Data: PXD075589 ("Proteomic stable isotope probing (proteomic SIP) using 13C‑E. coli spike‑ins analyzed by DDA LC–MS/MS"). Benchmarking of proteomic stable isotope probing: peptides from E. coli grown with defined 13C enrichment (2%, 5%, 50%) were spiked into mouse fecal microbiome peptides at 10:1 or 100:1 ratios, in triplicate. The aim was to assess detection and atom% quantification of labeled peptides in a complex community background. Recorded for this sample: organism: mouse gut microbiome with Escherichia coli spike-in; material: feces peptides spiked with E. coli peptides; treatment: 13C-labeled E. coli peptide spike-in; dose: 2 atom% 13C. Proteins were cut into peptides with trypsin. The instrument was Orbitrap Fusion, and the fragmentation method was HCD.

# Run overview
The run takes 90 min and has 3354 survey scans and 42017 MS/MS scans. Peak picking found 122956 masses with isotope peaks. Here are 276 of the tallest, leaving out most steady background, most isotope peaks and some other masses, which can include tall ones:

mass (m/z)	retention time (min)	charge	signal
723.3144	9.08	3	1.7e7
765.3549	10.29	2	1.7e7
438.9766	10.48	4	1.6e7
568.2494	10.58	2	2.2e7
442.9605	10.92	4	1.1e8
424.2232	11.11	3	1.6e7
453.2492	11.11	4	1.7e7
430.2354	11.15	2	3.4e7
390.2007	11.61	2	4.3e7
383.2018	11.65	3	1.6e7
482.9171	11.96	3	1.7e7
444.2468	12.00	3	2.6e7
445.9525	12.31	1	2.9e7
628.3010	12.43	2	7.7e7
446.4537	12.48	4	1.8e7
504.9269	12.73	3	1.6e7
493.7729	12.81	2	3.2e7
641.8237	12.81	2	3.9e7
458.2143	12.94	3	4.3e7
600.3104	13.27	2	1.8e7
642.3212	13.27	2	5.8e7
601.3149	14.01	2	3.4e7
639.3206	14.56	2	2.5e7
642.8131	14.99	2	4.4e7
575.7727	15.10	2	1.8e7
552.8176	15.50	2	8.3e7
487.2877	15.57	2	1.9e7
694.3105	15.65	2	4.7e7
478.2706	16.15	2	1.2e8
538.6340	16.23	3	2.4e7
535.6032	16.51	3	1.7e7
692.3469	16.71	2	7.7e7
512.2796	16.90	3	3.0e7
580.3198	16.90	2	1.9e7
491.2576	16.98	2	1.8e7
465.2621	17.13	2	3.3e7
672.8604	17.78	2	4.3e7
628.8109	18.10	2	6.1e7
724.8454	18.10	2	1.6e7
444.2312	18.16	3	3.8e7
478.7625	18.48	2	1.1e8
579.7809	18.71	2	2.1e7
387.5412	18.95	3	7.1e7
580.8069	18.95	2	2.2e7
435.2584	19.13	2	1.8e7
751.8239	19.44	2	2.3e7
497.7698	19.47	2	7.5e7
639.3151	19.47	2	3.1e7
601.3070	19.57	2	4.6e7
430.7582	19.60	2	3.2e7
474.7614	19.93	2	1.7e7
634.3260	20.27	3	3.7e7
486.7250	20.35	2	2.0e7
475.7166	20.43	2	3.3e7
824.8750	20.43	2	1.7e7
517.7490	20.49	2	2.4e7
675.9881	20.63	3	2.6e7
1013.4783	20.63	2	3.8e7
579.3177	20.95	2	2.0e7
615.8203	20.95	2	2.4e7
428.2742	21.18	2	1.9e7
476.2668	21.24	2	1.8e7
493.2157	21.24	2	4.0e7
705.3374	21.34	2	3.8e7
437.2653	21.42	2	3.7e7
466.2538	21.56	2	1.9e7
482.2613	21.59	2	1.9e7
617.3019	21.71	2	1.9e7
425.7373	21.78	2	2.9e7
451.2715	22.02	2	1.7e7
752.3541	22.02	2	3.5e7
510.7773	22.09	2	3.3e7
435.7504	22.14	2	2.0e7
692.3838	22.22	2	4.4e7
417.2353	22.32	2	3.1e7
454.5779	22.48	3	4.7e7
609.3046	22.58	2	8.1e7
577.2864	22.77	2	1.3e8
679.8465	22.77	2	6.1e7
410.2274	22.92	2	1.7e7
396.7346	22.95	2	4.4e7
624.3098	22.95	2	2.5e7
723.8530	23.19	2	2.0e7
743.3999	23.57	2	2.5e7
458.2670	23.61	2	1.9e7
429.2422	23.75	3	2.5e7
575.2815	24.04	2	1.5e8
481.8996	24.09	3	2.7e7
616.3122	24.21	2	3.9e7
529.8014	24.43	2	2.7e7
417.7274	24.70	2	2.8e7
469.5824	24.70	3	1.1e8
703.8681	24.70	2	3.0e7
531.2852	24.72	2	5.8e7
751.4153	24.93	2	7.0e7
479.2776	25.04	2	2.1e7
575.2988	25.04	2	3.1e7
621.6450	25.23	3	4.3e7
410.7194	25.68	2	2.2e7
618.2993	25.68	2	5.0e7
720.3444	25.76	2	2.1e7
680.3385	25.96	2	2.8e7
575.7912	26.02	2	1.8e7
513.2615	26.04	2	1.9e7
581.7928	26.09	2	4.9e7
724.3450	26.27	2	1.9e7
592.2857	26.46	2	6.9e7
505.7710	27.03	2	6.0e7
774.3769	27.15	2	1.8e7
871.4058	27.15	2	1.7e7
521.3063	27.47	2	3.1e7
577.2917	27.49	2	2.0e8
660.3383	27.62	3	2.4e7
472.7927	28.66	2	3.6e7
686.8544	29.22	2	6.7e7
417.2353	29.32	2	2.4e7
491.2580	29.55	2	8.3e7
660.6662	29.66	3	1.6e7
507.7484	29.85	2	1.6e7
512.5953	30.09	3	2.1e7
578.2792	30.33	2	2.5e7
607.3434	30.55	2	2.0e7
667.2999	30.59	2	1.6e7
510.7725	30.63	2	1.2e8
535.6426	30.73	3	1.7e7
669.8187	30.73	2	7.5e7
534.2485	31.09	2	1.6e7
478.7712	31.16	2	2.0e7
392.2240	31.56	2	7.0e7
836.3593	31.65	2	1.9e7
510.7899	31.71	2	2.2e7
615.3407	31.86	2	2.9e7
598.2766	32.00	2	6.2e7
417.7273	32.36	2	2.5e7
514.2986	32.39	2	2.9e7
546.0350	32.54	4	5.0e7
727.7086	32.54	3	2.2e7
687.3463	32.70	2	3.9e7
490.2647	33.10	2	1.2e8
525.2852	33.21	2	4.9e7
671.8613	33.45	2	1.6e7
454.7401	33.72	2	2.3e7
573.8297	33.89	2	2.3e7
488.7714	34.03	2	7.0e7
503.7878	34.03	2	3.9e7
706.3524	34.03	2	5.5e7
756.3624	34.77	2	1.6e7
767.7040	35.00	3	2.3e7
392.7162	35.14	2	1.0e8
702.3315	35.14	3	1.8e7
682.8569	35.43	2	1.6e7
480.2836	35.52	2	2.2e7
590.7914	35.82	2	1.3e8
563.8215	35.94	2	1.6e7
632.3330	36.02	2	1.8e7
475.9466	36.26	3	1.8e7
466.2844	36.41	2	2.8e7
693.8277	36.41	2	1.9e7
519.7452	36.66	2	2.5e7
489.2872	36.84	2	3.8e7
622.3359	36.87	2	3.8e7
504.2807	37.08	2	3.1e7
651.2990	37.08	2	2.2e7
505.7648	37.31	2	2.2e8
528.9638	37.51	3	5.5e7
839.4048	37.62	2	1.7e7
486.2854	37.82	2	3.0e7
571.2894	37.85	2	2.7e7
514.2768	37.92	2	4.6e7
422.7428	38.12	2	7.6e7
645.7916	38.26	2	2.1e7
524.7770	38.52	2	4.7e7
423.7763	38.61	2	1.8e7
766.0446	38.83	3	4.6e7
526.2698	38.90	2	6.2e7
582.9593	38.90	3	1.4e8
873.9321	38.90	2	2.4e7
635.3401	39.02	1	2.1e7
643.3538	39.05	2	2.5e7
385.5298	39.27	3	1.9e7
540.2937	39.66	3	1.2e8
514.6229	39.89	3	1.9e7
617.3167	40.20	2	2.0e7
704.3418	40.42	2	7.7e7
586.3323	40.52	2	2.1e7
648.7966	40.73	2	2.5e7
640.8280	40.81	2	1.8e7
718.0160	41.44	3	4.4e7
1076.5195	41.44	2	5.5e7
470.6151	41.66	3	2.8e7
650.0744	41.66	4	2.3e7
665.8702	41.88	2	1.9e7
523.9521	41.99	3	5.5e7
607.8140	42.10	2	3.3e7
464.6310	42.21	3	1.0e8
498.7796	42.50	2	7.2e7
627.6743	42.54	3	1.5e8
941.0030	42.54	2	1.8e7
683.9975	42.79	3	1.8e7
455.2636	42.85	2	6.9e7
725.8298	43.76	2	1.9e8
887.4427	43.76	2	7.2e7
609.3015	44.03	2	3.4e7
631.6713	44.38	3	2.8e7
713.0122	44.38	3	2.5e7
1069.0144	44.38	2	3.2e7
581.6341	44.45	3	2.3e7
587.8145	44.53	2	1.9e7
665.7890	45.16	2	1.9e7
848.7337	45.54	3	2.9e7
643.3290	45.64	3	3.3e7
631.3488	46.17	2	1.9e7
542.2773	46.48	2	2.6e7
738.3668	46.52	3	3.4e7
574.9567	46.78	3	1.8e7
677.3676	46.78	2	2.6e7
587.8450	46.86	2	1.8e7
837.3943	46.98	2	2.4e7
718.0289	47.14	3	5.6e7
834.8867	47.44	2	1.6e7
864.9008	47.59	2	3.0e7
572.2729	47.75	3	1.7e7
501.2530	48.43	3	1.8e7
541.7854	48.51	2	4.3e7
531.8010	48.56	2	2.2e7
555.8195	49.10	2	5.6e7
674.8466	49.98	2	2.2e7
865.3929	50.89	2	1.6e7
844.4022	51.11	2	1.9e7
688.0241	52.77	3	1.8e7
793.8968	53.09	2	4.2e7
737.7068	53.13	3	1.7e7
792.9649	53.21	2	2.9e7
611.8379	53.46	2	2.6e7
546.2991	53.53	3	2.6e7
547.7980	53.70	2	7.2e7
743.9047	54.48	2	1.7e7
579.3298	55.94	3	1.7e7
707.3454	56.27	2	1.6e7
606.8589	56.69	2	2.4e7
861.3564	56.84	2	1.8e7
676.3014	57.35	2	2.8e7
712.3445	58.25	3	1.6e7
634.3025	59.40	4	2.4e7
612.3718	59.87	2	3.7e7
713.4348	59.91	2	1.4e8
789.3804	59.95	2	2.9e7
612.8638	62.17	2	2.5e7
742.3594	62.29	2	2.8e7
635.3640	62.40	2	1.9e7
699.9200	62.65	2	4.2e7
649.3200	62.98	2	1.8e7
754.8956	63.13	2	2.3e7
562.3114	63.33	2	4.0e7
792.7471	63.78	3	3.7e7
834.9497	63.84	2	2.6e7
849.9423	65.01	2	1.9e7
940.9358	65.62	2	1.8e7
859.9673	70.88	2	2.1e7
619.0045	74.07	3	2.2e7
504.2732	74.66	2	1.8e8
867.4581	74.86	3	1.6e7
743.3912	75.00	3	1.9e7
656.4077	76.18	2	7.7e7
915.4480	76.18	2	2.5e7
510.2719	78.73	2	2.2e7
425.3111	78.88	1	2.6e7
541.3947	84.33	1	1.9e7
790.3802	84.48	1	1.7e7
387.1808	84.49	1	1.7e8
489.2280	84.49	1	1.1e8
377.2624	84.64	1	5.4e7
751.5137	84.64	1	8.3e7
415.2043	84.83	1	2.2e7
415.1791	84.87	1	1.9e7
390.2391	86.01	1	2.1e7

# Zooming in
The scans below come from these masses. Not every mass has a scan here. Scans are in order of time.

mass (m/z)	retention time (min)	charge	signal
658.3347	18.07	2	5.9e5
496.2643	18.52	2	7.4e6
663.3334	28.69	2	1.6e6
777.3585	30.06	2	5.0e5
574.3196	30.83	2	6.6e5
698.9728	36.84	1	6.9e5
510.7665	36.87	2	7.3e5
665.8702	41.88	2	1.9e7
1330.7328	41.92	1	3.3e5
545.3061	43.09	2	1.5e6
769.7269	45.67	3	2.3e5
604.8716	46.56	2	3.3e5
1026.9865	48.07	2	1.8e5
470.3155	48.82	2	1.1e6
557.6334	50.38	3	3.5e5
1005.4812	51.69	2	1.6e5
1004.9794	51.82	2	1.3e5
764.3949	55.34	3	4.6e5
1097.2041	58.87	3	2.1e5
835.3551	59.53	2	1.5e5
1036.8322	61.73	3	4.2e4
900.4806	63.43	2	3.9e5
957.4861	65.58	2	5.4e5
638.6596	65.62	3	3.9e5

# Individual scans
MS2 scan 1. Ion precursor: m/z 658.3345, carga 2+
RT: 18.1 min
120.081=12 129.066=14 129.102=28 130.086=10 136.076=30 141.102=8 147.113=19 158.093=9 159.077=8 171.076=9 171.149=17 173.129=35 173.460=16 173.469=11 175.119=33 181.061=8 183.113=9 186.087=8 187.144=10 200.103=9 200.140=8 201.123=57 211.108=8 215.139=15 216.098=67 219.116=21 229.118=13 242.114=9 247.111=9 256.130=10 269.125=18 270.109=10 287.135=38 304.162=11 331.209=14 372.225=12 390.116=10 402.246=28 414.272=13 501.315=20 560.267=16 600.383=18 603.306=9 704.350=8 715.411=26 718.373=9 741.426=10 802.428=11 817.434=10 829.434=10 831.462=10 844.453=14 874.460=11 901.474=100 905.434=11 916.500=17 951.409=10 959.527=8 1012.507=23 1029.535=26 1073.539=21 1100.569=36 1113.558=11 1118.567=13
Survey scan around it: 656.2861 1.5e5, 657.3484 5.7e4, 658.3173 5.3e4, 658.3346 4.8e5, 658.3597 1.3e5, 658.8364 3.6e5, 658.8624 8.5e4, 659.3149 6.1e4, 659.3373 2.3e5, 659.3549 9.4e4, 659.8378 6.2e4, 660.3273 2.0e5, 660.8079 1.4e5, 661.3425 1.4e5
Fragment ions: y1 +R (175.12) | y3 +GV (331.21) | y4 +A (402.25) | y5 +V (501.32) | y6 +V (600.38) | y7 +D (715.41) | y8 +E (844.45) | y9 +G (901.47) | y10 +Q (1029.54) | y11 +A (1100.57) | b2 +TN (216.10) | b3 +A (287.14) | y1-NH3 (158.09) | y10-NH3 (1012.51) | b3-H2O (269.13) | b3-NH3 (270.11) | AG internal (129.07) | NA internal (186.09) | AQ internal (200.10)
Candidates:
1. TNAQGEDVVAGVR | 0.99

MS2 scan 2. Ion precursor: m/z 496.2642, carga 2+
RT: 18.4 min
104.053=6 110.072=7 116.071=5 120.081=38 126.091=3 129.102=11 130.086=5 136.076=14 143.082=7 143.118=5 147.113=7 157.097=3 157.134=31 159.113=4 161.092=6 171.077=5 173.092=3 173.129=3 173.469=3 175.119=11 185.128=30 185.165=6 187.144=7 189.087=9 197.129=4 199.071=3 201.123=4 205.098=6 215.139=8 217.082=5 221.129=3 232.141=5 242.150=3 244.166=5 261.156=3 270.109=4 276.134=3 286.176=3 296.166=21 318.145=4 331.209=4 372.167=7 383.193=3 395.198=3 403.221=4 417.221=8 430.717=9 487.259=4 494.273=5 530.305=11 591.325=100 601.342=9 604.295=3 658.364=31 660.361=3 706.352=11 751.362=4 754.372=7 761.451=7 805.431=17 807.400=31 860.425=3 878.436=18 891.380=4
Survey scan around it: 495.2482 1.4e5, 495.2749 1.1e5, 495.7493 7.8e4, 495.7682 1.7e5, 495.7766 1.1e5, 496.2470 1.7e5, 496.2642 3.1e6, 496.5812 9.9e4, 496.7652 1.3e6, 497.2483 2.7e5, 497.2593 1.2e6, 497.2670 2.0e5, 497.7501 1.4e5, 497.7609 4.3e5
Fragment ions: y1 +R (175.12) | y2 +G (232.14) | y3 +V (331.21) | y4 +Y (494.27) | y5 +P (591.33) | y5 2+ (296.17) | y6 +D (706.35) | y7 +T (807.40) | y8 +A (878.44) | b2 +IA (185.13) | b3 +T (286.18) | y7-H2O 2+ (395.20) | y8-H2O (860.43) | y8-H2O 2+ (430.72) | b4-H2O (383.19) | a2 (157.13) | precursor-H2O 2+ (487.26) | VG-CO internal (129.10) | VG internal (157.10) | AT internal (173.09) | TD-CO internal (189.09) | TD-H2O internal (199.07) | TD internal (217.08) | Imm-Y (136.08)
Candidates:
1. IATDPYVGR | 0.99

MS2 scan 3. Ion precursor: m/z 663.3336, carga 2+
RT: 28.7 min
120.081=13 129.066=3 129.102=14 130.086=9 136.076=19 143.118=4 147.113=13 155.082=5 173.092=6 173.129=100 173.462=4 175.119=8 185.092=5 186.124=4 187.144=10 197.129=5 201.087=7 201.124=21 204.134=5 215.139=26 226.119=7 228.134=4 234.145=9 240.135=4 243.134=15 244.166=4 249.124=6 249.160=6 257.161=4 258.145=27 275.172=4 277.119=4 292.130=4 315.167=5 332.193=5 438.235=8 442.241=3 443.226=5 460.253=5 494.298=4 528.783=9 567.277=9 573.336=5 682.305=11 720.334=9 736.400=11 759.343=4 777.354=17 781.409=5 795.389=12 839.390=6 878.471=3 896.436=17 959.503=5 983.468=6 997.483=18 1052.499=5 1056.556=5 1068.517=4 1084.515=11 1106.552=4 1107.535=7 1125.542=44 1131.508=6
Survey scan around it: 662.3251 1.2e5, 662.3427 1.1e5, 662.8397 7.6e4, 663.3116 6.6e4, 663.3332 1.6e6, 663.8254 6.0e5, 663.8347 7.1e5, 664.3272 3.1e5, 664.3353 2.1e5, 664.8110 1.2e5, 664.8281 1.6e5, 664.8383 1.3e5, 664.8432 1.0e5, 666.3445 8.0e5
Fragment ions: y1 +K (147.11) | y2 +Q (275.17) | y3 +Y (438.24) | y4 +E (567.28) | y5 +D (682.31) | y6 +L (795.39) | y7 +T (896.44) | y8 +T (997.48) | y9 +A (1068.52) | y10 +G (1125.54) | b2 +SI (201.12) | b3 +G (258.15) | y1-H2O (129.10) | y1-NH3 (130.09) | y2-H2O (257.16) | y10-H2O (1107.54) | b3-H2O (240.14) | a2 (173.13) | GA internal (129.07) | AT-H2O internal (155.08) | AT internal (173.09) | TL-CO internal (187.14) | TL-H2O internal (197.13) | TL internal (215.14) | YQ internal (292.13) | Imm-Y (136.08)
Candidates:
1. SIGATTLDEYQK | 0.99

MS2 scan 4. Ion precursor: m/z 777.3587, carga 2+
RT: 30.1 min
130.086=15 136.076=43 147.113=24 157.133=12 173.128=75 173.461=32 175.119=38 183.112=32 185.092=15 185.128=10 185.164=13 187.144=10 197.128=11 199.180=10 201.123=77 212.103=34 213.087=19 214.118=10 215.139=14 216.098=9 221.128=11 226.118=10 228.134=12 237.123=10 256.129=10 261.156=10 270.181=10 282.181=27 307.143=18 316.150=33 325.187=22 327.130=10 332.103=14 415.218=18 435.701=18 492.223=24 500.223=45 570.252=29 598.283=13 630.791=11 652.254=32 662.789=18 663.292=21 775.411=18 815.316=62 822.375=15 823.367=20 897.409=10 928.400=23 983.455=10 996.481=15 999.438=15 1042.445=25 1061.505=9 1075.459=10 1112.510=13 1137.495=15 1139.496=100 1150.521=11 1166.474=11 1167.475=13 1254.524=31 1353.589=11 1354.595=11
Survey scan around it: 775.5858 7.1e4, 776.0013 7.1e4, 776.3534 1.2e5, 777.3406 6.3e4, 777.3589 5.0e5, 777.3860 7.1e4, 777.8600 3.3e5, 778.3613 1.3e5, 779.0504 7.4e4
Fragment ions: y1 +K (147.11) | y2 +C(cam) (307.14) | y4 +GQ (492.22) | y5 +C(cam) (652.25) | y6 +Y (815.32) | y7 +I (928.40) | y8 +N (1042.45) | y9 +P (1139.50) | y9 2+ (570.25) | y10 +D (1254.52) | y11 +V (1353.59) | b2 +VT (201.12) | b4 +VD (415.22) | y1-NH3 (130.09) | b2-H2O (183.11) | b3-H2O (282.18) | a2 (173.13) | DP-CO internal (185.09) | PN internal (212.10) | DP internal (213.09) | NI internal (228.13) | TVD internal (316.15) | PNI internal (325.19) | DPN internal (327.13) | Imm-Y (136.08) | y11 isotope (1354.60)
Candidates:
1. VTVDPNIYC(cam)GQC(cam)K | 0.99

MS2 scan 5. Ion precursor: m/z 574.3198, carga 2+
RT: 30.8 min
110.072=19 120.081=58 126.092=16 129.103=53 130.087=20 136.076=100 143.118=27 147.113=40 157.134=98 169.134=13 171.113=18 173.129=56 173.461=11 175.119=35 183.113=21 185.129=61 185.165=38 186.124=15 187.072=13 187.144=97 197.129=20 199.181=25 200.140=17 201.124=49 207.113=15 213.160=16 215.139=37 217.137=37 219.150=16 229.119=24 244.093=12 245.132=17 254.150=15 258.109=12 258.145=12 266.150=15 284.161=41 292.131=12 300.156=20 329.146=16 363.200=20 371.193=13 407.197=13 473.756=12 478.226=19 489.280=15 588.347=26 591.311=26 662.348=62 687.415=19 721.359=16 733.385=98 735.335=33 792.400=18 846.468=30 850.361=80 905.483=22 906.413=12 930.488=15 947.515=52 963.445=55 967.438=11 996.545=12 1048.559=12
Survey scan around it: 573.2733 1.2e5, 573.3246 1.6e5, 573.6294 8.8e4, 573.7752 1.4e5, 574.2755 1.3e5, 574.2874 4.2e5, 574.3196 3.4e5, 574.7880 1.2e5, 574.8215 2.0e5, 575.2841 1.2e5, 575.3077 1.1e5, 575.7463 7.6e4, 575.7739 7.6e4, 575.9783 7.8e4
Fragment ions: y1 +R (175.12) | y3 +ST (363.20) | y4 +D (478.23) | y5 +L (591.31) | y6 +A (662.35) | y7 +A (733.39) | y8 +L (846.47) | y9 +T (947.52) | y10 +T (1048.56) | b2 +VT (201.12) | y9-NH3 (930.49) | b2-H2O (183.11) | b3-H2O (284.16) | a2 (173.13) | ALD internal (300.16) | AALD internal (371.19)
Candidates:
1. VTTLAALDSTR | 0.99

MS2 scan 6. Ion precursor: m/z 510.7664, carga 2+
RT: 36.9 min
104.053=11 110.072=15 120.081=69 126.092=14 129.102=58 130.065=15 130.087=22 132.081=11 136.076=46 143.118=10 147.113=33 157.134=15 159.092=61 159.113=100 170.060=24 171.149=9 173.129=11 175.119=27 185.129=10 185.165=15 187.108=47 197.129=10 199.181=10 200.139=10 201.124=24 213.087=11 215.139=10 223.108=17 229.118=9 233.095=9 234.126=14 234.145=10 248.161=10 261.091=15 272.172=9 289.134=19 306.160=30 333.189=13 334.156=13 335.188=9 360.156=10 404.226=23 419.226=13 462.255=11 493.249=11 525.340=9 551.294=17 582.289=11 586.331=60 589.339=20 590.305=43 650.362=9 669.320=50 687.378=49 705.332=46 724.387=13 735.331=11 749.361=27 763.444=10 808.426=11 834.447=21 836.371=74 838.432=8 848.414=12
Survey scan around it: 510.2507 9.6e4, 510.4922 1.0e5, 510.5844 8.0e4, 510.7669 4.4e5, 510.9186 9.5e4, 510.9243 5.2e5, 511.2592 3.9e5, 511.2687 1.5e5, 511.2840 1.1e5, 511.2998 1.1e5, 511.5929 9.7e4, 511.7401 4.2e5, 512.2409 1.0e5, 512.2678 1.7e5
Fragment ions: y1 +R (175.12) | y6 (586.33) | y7 +T (687.38) | y8 +F (834.45) | b2 +WF (334.16) | y7-H2O 2+ (335.19) | a2 (306.16) | Imm-F (120.08) | Imm-W (159.09)
Candidates:
1. WFTPSVGAR | 0.99

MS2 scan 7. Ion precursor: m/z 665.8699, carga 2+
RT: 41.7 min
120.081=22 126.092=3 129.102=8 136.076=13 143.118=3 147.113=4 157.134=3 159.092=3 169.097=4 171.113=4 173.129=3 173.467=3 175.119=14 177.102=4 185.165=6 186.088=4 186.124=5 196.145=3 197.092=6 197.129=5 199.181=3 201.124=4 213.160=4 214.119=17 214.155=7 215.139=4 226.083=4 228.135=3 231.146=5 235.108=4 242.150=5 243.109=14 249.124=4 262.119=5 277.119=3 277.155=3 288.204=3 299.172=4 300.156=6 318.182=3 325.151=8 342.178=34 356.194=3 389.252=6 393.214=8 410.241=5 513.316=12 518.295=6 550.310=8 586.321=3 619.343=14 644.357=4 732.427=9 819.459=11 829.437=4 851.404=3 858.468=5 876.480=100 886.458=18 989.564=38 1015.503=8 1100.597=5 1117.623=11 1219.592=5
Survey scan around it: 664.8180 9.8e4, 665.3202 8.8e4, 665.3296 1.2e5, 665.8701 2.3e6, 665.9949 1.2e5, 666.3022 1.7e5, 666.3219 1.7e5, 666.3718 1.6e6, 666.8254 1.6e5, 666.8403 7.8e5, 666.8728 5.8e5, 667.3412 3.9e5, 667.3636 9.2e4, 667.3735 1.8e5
Fragment ions: y1 +R (175.12) | y2 +L (288.20) | y3 +T (389.25) | y4 +E (518.30) | y5 +T (619.34) | y6 +L (732.43) | y7 +S (819.46) | y8 +G (876.48) | y9 +I (989.56) | y10 +Q (1117.62) | b2 +VN (214.12) | b3 +Q (342.18) | y8-H2O (858.47) | y10-NH3 (1100.60) | y10-H2O 2+ (550.31) | b2-NH3 (197.09) | b3-NH3 (325.15) | a2 (186.12) | IG-CO internal (143.12) | IG internal (171.11) | SL-CO internal (173.13) | LT-H2O internal (197.13) | SL internal (201.12) | QI-CO internal (214.16) | LT internal (215.14) | QI internal (242.15) | NQ internal (243.11) | QIG internal (299.17) | NQI internal (356.19)
Candidates:
1. VNQIGSLTETLR | 0.99

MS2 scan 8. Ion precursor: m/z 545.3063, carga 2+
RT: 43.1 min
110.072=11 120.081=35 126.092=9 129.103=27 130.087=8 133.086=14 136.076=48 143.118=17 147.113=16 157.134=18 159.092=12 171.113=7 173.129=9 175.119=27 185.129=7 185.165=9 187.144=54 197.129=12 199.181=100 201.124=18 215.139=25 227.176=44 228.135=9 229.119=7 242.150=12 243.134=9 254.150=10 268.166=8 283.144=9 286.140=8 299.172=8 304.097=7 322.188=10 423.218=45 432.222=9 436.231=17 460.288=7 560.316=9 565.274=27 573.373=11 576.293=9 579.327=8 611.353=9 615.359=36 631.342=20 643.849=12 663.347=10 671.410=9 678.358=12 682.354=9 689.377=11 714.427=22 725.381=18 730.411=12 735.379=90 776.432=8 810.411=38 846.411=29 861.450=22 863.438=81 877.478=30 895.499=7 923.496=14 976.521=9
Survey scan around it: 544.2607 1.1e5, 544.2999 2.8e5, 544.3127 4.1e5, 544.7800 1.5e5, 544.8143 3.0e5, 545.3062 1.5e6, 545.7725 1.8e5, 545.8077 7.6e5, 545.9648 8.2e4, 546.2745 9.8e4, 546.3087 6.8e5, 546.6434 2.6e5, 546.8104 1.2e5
Fragment ions: y1 +R (175.12) | y2 +F (322.19) | y3 +N (436.23) | y4 +E (565.27) | y4 2+ (283.14) | y5 +I (678.36) | y6 +G (735.38) | y7 +Q (863.44) | y7 2+ (432.22) | y8 +L (976.52) | b2 +LL (227.18) | y7-NH3 (846.41) | y7-H2O 2+ (423.22) | a2 (199.18) | GI-CO internal (143.12) | GI internal (171.11) | IE-CO internal (215.14) | LQ internal (242.15) | IE internal (243.13) | LQG internal (299.17) | Imm-F (120.08)
Candidates:
1. LLQGIENFR | 0.99

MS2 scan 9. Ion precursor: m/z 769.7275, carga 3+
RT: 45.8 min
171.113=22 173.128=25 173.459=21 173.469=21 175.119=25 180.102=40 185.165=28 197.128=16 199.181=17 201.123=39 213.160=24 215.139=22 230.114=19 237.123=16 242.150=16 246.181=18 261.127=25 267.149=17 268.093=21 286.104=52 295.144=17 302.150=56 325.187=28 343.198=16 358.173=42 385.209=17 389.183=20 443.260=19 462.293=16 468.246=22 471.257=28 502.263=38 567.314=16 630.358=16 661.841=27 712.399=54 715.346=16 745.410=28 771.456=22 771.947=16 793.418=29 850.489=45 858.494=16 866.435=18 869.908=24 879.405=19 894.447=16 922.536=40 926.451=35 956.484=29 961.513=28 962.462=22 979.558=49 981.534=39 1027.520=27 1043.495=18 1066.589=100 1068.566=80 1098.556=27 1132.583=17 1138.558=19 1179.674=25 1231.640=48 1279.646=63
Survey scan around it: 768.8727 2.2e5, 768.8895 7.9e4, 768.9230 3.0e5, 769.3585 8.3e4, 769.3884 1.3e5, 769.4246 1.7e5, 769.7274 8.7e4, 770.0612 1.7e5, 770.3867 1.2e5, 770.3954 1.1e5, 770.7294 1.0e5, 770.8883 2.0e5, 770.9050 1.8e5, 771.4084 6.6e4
Fragment ions: y1 +R (175.12) | y15 2+ (869.91) | y16 2+ +I (926.45) | b2 +LG (171.11) | b3 +A (242.15) | b4 +T (343.20) | y6-CH4SO (630.36) | y16-CH4SO 2+ (894.45) | b4-H2O (325.19)
Candidates:
1. LGATIIYVTHDQTEAM(ox)TLGTR | 0.90
Probable co-eluting peptide: TGAQISGPIPLPTER/2 at m/z 768.92, with b3 (230.11) | b4 (358.17) | b5 (471.26) | y4 (502.26) | y6 (712.40) | y8 (922.54) | y9 (979.56) | y10 (1066.59) | y11 (1179.67)

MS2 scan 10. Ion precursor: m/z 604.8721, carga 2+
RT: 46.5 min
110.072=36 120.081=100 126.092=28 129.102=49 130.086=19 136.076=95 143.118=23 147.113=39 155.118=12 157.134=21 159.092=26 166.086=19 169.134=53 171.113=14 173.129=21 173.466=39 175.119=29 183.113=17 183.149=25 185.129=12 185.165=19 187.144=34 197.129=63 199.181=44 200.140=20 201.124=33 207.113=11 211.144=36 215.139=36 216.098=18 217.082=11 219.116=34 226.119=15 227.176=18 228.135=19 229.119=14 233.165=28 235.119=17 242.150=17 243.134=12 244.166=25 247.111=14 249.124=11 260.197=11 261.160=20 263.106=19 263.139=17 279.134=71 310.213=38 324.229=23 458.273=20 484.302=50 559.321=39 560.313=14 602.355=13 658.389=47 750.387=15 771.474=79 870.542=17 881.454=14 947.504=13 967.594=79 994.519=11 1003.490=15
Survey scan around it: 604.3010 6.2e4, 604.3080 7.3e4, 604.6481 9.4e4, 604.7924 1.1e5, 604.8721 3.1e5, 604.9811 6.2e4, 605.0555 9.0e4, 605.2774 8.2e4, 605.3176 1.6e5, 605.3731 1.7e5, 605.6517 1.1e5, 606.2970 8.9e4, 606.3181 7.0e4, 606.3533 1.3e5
Fragment ions: -
Candidates: no peptide assigned

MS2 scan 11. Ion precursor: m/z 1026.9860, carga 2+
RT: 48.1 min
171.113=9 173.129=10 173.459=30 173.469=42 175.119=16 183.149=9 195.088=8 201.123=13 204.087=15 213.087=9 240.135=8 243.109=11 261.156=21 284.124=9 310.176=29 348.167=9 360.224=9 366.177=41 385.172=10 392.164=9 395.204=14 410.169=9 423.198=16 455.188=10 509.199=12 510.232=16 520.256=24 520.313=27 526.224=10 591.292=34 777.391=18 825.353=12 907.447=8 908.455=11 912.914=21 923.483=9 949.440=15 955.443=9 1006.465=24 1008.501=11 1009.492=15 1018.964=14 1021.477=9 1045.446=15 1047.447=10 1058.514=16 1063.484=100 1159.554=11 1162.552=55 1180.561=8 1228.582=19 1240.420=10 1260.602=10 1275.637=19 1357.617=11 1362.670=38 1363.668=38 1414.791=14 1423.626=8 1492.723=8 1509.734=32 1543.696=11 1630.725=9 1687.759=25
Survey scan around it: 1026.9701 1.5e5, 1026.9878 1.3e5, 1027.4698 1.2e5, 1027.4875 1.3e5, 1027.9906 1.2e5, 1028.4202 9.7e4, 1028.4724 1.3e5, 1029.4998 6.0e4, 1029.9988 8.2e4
Fragment ions: y2 +NK (261.16) | y3 +V (360.22) | y4 +C(cam) (520.26) | y5 +A (591.29) | y7 +SV (777.39) | y9 +GD (949.44) | y10 +G (1006.47) | y11 +G (1063.48) | y12 +V (1162.55) | y13 +L (1275.64) | y14 +S (1362.67) | y15 +F (1509.73) | y15-NH3 (1492.72) | b3-H2O (284.12) | b5-H2O (455.19) | b6-H2O (526.22) | NGA internal (243.11) | y14 isotope (1363.67)
Candidates:
1. ATENGAFSLVGGGDSVAC(cam)VNK | 0.99

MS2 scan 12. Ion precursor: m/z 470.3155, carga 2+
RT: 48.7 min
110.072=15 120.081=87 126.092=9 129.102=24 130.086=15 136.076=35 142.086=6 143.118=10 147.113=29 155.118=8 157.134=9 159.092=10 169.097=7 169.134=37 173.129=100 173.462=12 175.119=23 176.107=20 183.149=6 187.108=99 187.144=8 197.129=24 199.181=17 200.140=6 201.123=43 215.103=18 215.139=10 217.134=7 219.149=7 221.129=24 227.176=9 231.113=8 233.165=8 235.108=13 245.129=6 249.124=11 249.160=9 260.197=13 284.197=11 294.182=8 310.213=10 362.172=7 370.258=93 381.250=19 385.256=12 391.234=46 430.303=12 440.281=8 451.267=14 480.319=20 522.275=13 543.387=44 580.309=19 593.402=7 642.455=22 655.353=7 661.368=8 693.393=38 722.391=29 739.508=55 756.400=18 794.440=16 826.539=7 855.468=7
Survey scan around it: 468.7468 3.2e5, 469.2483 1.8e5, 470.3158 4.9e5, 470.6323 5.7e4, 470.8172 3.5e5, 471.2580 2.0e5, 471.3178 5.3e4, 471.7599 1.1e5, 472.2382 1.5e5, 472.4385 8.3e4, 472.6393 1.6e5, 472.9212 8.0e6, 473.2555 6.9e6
Fragment ions: y1 +K (147.11) | y2 +L (260.20) | y4 +AV (430.30) | y5 +L (543.39) | y6 +V (642.46) | y7 +P (739.51) | y7 2+ (370.26) | y8 +S (826.54) | b2 +LS (201.12) | y1-H2O (129.10) | y1-NH3 (130.09) | a2 (173.13) | VLA internal (284.20) | PVL internal (310.21) | PVLA internal (381.25) | PVLAV internal (480.32) | PVLAVL internal (593.40)
Candidates:
1. LSPVLAVLK | 0.99

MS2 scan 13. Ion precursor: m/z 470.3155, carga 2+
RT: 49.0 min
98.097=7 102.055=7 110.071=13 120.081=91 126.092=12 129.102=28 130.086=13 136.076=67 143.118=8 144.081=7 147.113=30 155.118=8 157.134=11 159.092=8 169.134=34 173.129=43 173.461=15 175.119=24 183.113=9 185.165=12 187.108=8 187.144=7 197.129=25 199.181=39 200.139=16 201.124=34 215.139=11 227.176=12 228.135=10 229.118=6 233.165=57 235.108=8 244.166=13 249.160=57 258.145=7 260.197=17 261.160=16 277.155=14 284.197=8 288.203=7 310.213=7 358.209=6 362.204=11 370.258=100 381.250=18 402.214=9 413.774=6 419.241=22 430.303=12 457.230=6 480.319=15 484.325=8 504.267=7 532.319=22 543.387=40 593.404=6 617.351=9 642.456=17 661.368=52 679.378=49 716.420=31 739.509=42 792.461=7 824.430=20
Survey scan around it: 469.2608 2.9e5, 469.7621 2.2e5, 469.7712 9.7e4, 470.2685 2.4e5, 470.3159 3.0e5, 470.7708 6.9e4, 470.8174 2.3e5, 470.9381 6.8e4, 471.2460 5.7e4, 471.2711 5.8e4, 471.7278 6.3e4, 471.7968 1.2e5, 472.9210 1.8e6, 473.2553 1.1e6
The same precursor as scan 12 and at about the same time. The peaks in common include scan 12's b2, y1, y2, y4, y5, y6, y7 and y7 2+.
Fragment ions: y1 +K (147.11) | y2 +L (260.20) | y4 +AV (430.30) | y5 +L (543.39) | y6 +V (642.46) | y7 +P (739.51) | y7 2+ (370.26) | y8 2+ +S (413.77) | b2 +LS (201.12) | y1-H2O (129.10) | y1-NH3 (130.09) | b2-H2O (183.11) | a2 (173.13) | VLA internal (284.20) | PVL internal (310.21) | PVLA internal (381.25) | PVLAV internal (480.32) | PVLAVL internal (593.40)
Candidates:
1. LSPVLAVLK | 0.99

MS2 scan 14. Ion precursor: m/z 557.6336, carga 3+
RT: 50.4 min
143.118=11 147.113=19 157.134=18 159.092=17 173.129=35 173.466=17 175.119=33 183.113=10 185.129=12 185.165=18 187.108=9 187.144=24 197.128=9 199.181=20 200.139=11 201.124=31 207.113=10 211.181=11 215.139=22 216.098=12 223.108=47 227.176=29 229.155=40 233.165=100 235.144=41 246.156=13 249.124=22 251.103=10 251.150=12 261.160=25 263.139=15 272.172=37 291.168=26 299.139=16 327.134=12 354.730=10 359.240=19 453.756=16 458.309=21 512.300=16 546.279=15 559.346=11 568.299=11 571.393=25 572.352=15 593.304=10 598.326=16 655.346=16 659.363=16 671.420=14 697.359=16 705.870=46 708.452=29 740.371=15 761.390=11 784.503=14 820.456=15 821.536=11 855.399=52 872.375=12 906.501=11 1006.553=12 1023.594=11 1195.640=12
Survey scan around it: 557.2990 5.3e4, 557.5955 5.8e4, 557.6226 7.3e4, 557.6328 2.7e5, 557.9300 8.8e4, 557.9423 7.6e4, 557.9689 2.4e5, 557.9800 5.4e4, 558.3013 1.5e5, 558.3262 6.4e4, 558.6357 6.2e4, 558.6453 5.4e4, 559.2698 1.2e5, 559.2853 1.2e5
Fragment ions: y1 +R (175.12) | y2 +A (246.16) | y3 +L (359.24) | y4 +V (458.31) | y5 +L (571.39) | y6 +H (708.45) | y6 2+ (354.73) | y7 +I (821.54) | y9 +SD (1023.59) | y9 2+ (512.30) | y11 +GD (1195.64) | y11 2+ (598.33) | y12 2+ +N (655.35) | y13 2+ +T (705.87) | b2 +FI (261.16) | y13-NH3 2+ (697.36) | b14-NH3 2+ (740.37) | a2 (233.17)
Candidates:
1. FITNGDSDIHLVLAR | 0.99

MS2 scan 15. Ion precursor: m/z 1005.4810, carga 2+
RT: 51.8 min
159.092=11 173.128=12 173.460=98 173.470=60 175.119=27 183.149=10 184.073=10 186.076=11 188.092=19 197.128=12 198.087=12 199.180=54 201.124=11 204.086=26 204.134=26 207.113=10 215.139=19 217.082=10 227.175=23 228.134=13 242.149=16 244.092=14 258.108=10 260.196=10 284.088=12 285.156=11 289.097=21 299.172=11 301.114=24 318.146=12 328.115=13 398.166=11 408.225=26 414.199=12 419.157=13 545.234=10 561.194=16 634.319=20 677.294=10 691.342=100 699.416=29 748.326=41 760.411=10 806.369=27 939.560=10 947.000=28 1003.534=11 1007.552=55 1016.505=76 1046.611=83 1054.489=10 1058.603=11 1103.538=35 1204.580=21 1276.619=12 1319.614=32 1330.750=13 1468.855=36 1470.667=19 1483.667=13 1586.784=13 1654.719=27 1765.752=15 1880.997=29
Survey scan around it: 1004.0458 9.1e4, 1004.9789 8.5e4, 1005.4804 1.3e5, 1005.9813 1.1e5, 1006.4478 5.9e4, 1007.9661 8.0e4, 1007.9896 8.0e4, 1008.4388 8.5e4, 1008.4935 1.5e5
Fragment ions: y2 +GK (204.13) | y4 +GF (408.23) | y6 +PE (634.32) | y7 +G (691.34) | y8 +D (806.37) | y10 +PL (1016.51) | y11 +S (1103.54) | y12 +T (1204.58) | y13 +D (1319.61) | y16 +GDY (1654.72) | b2 +II (227.18) | y17-NH3 (1765.75) | a2 (199.18) | IQG internal (299.17) | QGD internal (301.11) | IQGD internal (414.20)
Candidates:
1. IIQGDYDTSPLDGPEGFGK via the M+1 peak | 0.99

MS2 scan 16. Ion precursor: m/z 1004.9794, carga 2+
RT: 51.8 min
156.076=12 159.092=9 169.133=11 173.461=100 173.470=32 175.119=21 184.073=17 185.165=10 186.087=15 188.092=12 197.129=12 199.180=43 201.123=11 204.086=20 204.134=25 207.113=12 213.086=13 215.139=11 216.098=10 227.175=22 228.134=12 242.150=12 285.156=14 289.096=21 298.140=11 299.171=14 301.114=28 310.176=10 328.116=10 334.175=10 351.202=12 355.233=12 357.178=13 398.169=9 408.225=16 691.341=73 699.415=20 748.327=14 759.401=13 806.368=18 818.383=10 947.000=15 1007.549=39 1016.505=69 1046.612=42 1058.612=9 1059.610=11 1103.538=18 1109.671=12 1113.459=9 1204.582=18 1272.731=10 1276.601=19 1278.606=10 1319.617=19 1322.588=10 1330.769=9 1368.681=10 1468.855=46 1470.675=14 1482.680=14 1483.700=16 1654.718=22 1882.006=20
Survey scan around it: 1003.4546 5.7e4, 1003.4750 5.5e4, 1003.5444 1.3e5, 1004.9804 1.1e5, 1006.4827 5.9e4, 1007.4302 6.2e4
Fragment ions: y2 +GK (204.13) | y3 +F (351.20) | y4 +G (408.23) | y7 +GPE (691.34) | y8 +D (806.37) | y10 +PL (1016.51) | y11 +S (1103.54) | y12 +T (1204.58) | y13 +D (1319.62) | y14 +Y (1482.68) | y16 +GD (1654.72) | b2 +II (227.18) | b3 +Q (355.23) | y3-NH3 (334.18) | a2 (199.18) | IQG internal (299.17) | QGD internal (301.11)
Candidates:
1. IIQGDYDTSPLDGPEGFGK | 0.99

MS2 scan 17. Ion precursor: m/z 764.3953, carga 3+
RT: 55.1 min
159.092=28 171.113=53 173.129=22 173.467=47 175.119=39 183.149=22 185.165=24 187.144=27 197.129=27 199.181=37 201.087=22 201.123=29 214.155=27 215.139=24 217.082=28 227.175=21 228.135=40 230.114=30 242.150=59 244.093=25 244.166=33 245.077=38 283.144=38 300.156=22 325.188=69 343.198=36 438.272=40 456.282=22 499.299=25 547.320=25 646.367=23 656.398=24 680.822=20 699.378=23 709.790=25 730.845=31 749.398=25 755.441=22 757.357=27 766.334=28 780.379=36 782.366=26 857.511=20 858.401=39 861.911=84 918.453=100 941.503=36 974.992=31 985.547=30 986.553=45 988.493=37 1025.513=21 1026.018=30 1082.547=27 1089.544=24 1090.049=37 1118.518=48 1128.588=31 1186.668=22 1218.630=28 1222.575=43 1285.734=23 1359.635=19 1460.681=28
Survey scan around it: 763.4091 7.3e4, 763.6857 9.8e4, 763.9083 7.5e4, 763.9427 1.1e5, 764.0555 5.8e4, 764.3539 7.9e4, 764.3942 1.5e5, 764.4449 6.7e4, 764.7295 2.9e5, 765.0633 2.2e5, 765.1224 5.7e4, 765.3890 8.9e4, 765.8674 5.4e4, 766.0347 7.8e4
Against scan 9, this peptide measures about 16.00 Da lighter. Recurring here: scan 9's b2, b3, b4 and y1. Shifted by that mass, divided by the ion's charge: that scan's y15 2+ to 861.91, y16 2+ to 918.45.
Fragment ions: y1 +R (175.12) | y5 (547.32) | y7 +AM (749.40) | y11 (1222.58) | y12 +H (1359.64) | y13 +T (1460.68) | y13 2+ (730.85) | y14 2+ +V (780.38) | y15 2+ +Y (861.91) | y16 2+ +I (918.45) | y17 2+ +I (974.99) | y18 2+ +T (1025.51) | y20 2+ +GA (1089.54) | b2 +LG (171.11) | b3 +A (242.15) | b4 +T (343.20) | b5 +I (456.28) | b4-H2O (325.19) | b5-H2O (438.27) | a3 (214.16) | GAT internal (230.11) | y18 2+ isotope (1026.02) | y20 2+ isotope (1090.05)
Candidates:
1. LGATIIYVTHDQTEAMTLGTR | 0.99
Probable co-eluting peptide: QIVTVEGGLSVISPK/2 at m/z 763.94, with y2 (244.17) | y9 (857.51) | y10 (986.55) | y12 (1186.67) | y13 (1285.73)

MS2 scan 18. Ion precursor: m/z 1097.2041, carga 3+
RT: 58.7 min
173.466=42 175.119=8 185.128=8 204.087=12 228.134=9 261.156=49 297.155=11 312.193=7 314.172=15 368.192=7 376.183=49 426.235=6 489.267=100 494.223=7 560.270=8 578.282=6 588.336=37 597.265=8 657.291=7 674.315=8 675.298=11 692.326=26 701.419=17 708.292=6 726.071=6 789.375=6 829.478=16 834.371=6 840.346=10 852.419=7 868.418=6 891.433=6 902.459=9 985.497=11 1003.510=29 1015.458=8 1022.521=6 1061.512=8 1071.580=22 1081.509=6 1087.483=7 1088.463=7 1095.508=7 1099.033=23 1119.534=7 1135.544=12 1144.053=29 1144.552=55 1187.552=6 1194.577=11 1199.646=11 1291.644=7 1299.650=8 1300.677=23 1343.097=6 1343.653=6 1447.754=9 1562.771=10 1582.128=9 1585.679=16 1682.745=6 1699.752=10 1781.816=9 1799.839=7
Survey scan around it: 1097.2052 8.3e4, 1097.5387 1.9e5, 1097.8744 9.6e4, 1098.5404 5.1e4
Fragment ions: y2 +NK (261.16) | y3 +D (376.18) | y4 +L (489.27) | y5 +V (588.34) | y6 +L (701.42) | y7 +Q (829.48) | y9 +NQ (1071.58) | y10 +Q (1199.65) | y11 +T (1300.68) | y12 +F (1447.75) | y13 +D (1562.77) | y20 2+ (1144.05) | y21 2+ +T (1194.58) | b2 +LA (185.13) | b3 +E (314.17) | b5 +YT (578.28) | b6 +N (692.33) | b7 +P (789.38) | b8 +I (902.46) | b9 +T (1003.51) | b12 +PAQ (1299.65) | y20-NH3 2+ (1135.54) | b5-H2O (560.27) | b6-H2O (674.32) | b6-NH3 (675.30) | b9-H2O (985.50) | PAQ internal (297.16) | PIT internal (312.19) | PAQA internal (368.19) | TNPI internal (426.24) | PAQAND internal (597.27) | y20 2+ isotope (1144.55)
Candidates:
1. LAEYTNPITPAQANDQDFTQNQQLVLDNK | 0.99

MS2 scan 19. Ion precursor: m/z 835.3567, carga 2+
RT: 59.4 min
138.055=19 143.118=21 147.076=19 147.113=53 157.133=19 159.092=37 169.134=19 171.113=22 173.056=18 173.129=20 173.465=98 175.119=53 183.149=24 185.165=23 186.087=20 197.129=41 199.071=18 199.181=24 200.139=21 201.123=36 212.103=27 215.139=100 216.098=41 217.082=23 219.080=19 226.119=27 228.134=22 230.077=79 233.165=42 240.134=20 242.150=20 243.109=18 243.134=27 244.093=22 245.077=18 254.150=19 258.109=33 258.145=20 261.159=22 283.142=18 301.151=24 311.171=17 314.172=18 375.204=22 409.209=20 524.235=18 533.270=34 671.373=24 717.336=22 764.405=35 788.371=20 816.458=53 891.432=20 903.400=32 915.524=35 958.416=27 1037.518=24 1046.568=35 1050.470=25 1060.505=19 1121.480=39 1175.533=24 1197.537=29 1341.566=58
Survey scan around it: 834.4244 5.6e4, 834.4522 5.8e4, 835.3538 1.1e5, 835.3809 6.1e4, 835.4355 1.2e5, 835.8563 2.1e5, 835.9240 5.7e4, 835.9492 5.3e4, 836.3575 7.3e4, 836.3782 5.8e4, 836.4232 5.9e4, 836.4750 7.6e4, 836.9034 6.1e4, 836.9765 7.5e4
Fragment ions: y1 +K (147.11) | y3 +FD (409.21) | y4 +D (524.24) | y8 (958.42) | y9 +Y (1121.48) | y11 +GY (1341.57) | b2 +DG (173.06) | b3 +G (230.08)
Candidates:
1. DGGVGYYGTFEDFDK | 0.99

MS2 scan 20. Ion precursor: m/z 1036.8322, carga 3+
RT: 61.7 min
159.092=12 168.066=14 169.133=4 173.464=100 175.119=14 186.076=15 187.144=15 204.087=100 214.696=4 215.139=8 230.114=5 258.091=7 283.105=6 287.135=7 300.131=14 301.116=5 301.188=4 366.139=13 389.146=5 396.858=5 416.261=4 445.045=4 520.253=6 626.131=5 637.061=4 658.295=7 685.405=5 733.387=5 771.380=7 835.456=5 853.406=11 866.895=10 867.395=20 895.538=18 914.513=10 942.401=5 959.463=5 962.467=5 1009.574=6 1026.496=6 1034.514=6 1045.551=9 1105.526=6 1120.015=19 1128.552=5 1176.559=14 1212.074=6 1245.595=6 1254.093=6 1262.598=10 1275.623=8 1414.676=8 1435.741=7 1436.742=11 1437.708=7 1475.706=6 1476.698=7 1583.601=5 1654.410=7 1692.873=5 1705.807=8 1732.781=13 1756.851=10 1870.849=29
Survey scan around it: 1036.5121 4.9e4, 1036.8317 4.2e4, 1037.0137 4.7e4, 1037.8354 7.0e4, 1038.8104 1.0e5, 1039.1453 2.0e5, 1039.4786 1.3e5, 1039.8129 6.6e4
Fragment ions: -
Candidates: unknown

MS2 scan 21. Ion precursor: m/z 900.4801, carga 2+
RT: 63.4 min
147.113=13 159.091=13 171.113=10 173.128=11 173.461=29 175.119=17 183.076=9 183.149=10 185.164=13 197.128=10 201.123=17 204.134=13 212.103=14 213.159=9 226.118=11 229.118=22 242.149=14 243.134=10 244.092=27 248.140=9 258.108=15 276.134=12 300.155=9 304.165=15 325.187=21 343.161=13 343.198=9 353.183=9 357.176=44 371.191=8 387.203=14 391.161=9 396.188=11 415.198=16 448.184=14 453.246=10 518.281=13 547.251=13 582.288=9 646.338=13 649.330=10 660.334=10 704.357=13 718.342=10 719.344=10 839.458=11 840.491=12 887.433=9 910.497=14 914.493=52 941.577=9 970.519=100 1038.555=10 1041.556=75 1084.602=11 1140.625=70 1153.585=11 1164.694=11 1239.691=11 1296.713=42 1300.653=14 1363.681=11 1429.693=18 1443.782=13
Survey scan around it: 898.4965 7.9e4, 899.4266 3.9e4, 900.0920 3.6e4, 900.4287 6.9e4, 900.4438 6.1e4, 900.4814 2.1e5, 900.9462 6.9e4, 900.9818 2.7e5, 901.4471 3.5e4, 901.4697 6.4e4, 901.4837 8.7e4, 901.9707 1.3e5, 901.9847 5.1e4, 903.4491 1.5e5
Fragment ions: y1 +K (147.11) | y4 +ELE (518.28) | y5 +Q (646.34) | y8 +PNI (970.52) | y10 +VA (1140.63) | y11 +V (1239.69) | y12 +G (1296.71) | y13 +F (1443.78) | b2 +ID (229.12) | b3 +Q (357.18) | b6 +FGV (660.33) | a2 (201.12) | FGV internal (304.17) | PNI internal (325.19) | IQE-H2O internal (353.18) | IQE internal (371.19) | DQF internal (391.16) | DQFG internal (448.18) | PNIQ internal (453.25) | PNIQE internal (582.29)
Candidates:
1. IDQFGVVAPNIQELEK | 0.99

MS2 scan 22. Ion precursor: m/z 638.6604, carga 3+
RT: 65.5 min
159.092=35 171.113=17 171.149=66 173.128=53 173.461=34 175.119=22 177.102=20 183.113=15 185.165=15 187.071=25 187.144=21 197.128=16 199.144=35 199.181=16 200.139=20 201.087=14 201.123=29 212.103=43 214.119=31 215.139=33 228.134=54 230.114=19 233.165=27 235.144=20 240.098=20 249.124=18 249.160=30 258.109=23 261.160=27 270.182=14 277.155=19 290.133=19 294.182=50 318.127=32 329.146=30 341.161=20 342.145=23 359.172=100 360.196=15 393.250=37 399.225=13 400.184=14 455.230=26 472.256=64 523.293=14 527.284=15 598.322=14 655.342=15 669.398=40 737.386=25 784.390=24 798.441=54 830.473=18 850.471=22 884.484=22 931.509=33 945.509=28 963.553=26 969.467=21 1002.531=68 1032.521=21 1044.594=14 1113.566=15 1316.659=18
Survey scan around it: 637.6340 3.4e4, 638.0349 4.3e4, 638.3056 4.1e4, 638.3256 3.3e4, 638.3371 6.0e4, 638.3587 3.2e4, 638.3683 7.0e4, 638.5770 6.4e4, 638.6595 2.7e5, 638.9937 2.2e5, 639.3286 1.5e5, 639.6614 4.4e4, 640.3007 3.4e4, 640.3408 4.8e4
Fragment ions: y2 +FK (294.18) | y3 +V (393.25) | y3 2+ (197.13) | y5 +YI (669.40) | y6 +E (798.44) | y7 +F (945.51) | y8 +G (1002.53) | y11 +GEQ (1316.66) | b2 +VV (199.14) | b3 +A (270.18) | b4 +E (399.23) | b5 +Q (527.28) | b6 +A (598.32) | b7 +G (655.34) | b8 +E (784.39) | b10 +QG (969.47) | y2-NH3 (277.16) | y9-NH3 (1113.57) | a2 (171.15) | AGE-H2O internal (240.10) | AGE internal (258.11) | AEQ internal (329.15) | AEQA internal (400.18) | YIVF internal (523.29)
Candidates:
1. VVAEQAGEQGFEYIVFK | 0.99

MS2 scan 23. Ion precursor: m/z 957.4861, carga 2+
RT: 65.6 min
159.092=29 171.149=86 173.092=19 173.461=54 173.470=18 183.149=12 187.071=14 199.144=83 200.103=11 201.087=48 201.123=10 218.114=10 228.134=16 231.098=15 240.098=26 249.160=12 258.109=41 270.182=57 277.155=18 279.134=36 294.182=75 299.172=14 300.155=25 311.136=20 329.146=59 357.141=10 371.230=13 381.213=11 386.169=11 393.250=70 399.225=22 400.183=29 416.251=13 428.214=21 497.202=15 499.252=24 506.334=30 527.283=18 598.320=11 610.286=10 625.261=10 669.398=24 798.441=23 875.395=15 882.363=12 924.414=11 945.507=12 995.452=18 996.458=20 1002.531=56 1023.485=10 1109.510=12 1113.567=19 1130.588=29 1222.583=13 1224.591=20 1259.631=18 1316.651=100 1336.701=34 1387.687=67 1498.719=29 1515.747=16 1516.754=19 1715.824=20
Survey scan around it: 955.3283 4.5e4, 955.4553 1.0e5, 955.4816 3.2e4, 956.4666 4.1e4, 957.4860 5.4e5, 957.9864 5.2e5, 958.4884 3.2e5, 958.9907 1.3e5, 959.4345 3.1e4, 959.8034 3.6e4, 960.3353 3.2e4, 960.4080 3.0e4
The same neutral mass as scan 22, at another charge and at about the same time. The peaks in common include that scan's b6, y2, y3, y5, y6, y7, y8 and y11.
Fragment ions: y2 +FK (294.18) | y3 +V (393.25) | y4 +I (506.33) | y5 +Y (669.40) | y6 +E (798.44) | y7 +F (945.51) | y8 +G (1002.53) | y9 +Q (1130.59) | y10 +E (1259.63) | y11 +G (1316.65) | y12 +A (1387.69) | y13 +Q (1515.75) | y15 +AE (1715.82) | b2 +VV (199.14) | b3 +A (270.18) | b4 +E (399.23) | b5 +Q (527.28) | b6 +A (598.32) | y2-NH3 (277.16) | y9-NH3 (1113.57) | y13-NH3 (1498.72) | b4-H2O (381.21) | a2 (171.15) | a4 (371.23) | AE-CO internal (173.09) | GE internal (187.07) | QA internal (200.10) | AE internal (201.09) | EQ-H2O internal (240.10) | EQ internal (258.11) | VAE internal (300.16) | AEQ-H2O internal (311.14) | AEQ internal (329.15) | EQAG internal (386.17) | AEQA internal (400.18) | VAEQ internal (428.21) | GFEY internal (497.20) | y13 isotope (1516.75)
Candidates:
1. VVAEQAGEQGFEYIVFK | 0.99

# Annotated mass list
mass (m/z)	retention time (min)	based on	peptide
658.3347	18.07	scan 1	TNAQGEDVVAGVR
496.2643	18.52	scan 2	IATDPYVGR
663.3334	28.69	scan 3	SIGATTLDEYQK
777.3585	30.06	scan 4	VTVDPNIYC(cam)GQC(cam)K
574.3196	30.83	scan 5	VTTLAALDSTR
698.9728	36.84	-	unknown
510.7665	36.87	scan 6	WFTPSVGAR
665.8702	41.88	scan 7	VNQIGSLTETLR
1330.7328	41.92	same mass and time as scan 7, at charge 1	VNQIGSLTETLR
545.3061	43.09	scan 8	LLQGIENFR
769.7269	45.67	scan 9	LGATIIYVTHDQTEAM(ox)TLGTR
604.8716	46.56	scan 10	unknown
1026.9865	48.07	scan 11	ATENGAFSLVGGGDSVAC(cam)VNK
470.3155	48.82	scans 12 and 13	LSPVLAVLK
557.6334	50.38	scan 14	FITNGDSDIHLVLAR
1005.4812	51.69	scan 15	IIQGDYDTSPLDGPEGFGK via the M+1 peak
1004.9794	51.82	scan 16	IIQGDYDTSPLDGPEGFGK
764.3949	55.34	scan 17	LGATIIYVTHDQTEAMTLGTR
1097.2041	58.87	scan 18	LAEYTNPITPAQANDQDFTQNQQLVLDNK
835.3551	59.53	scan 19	DGGVGYYGTFEDFDK
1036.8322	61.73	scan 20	unknown
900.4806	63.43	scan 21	IDQFGVVAPNIQELEK
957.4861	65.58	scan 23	VVAEQAGEQGFEYIVFK
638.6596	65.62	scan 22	VVAEQAGEQGFEYIVFK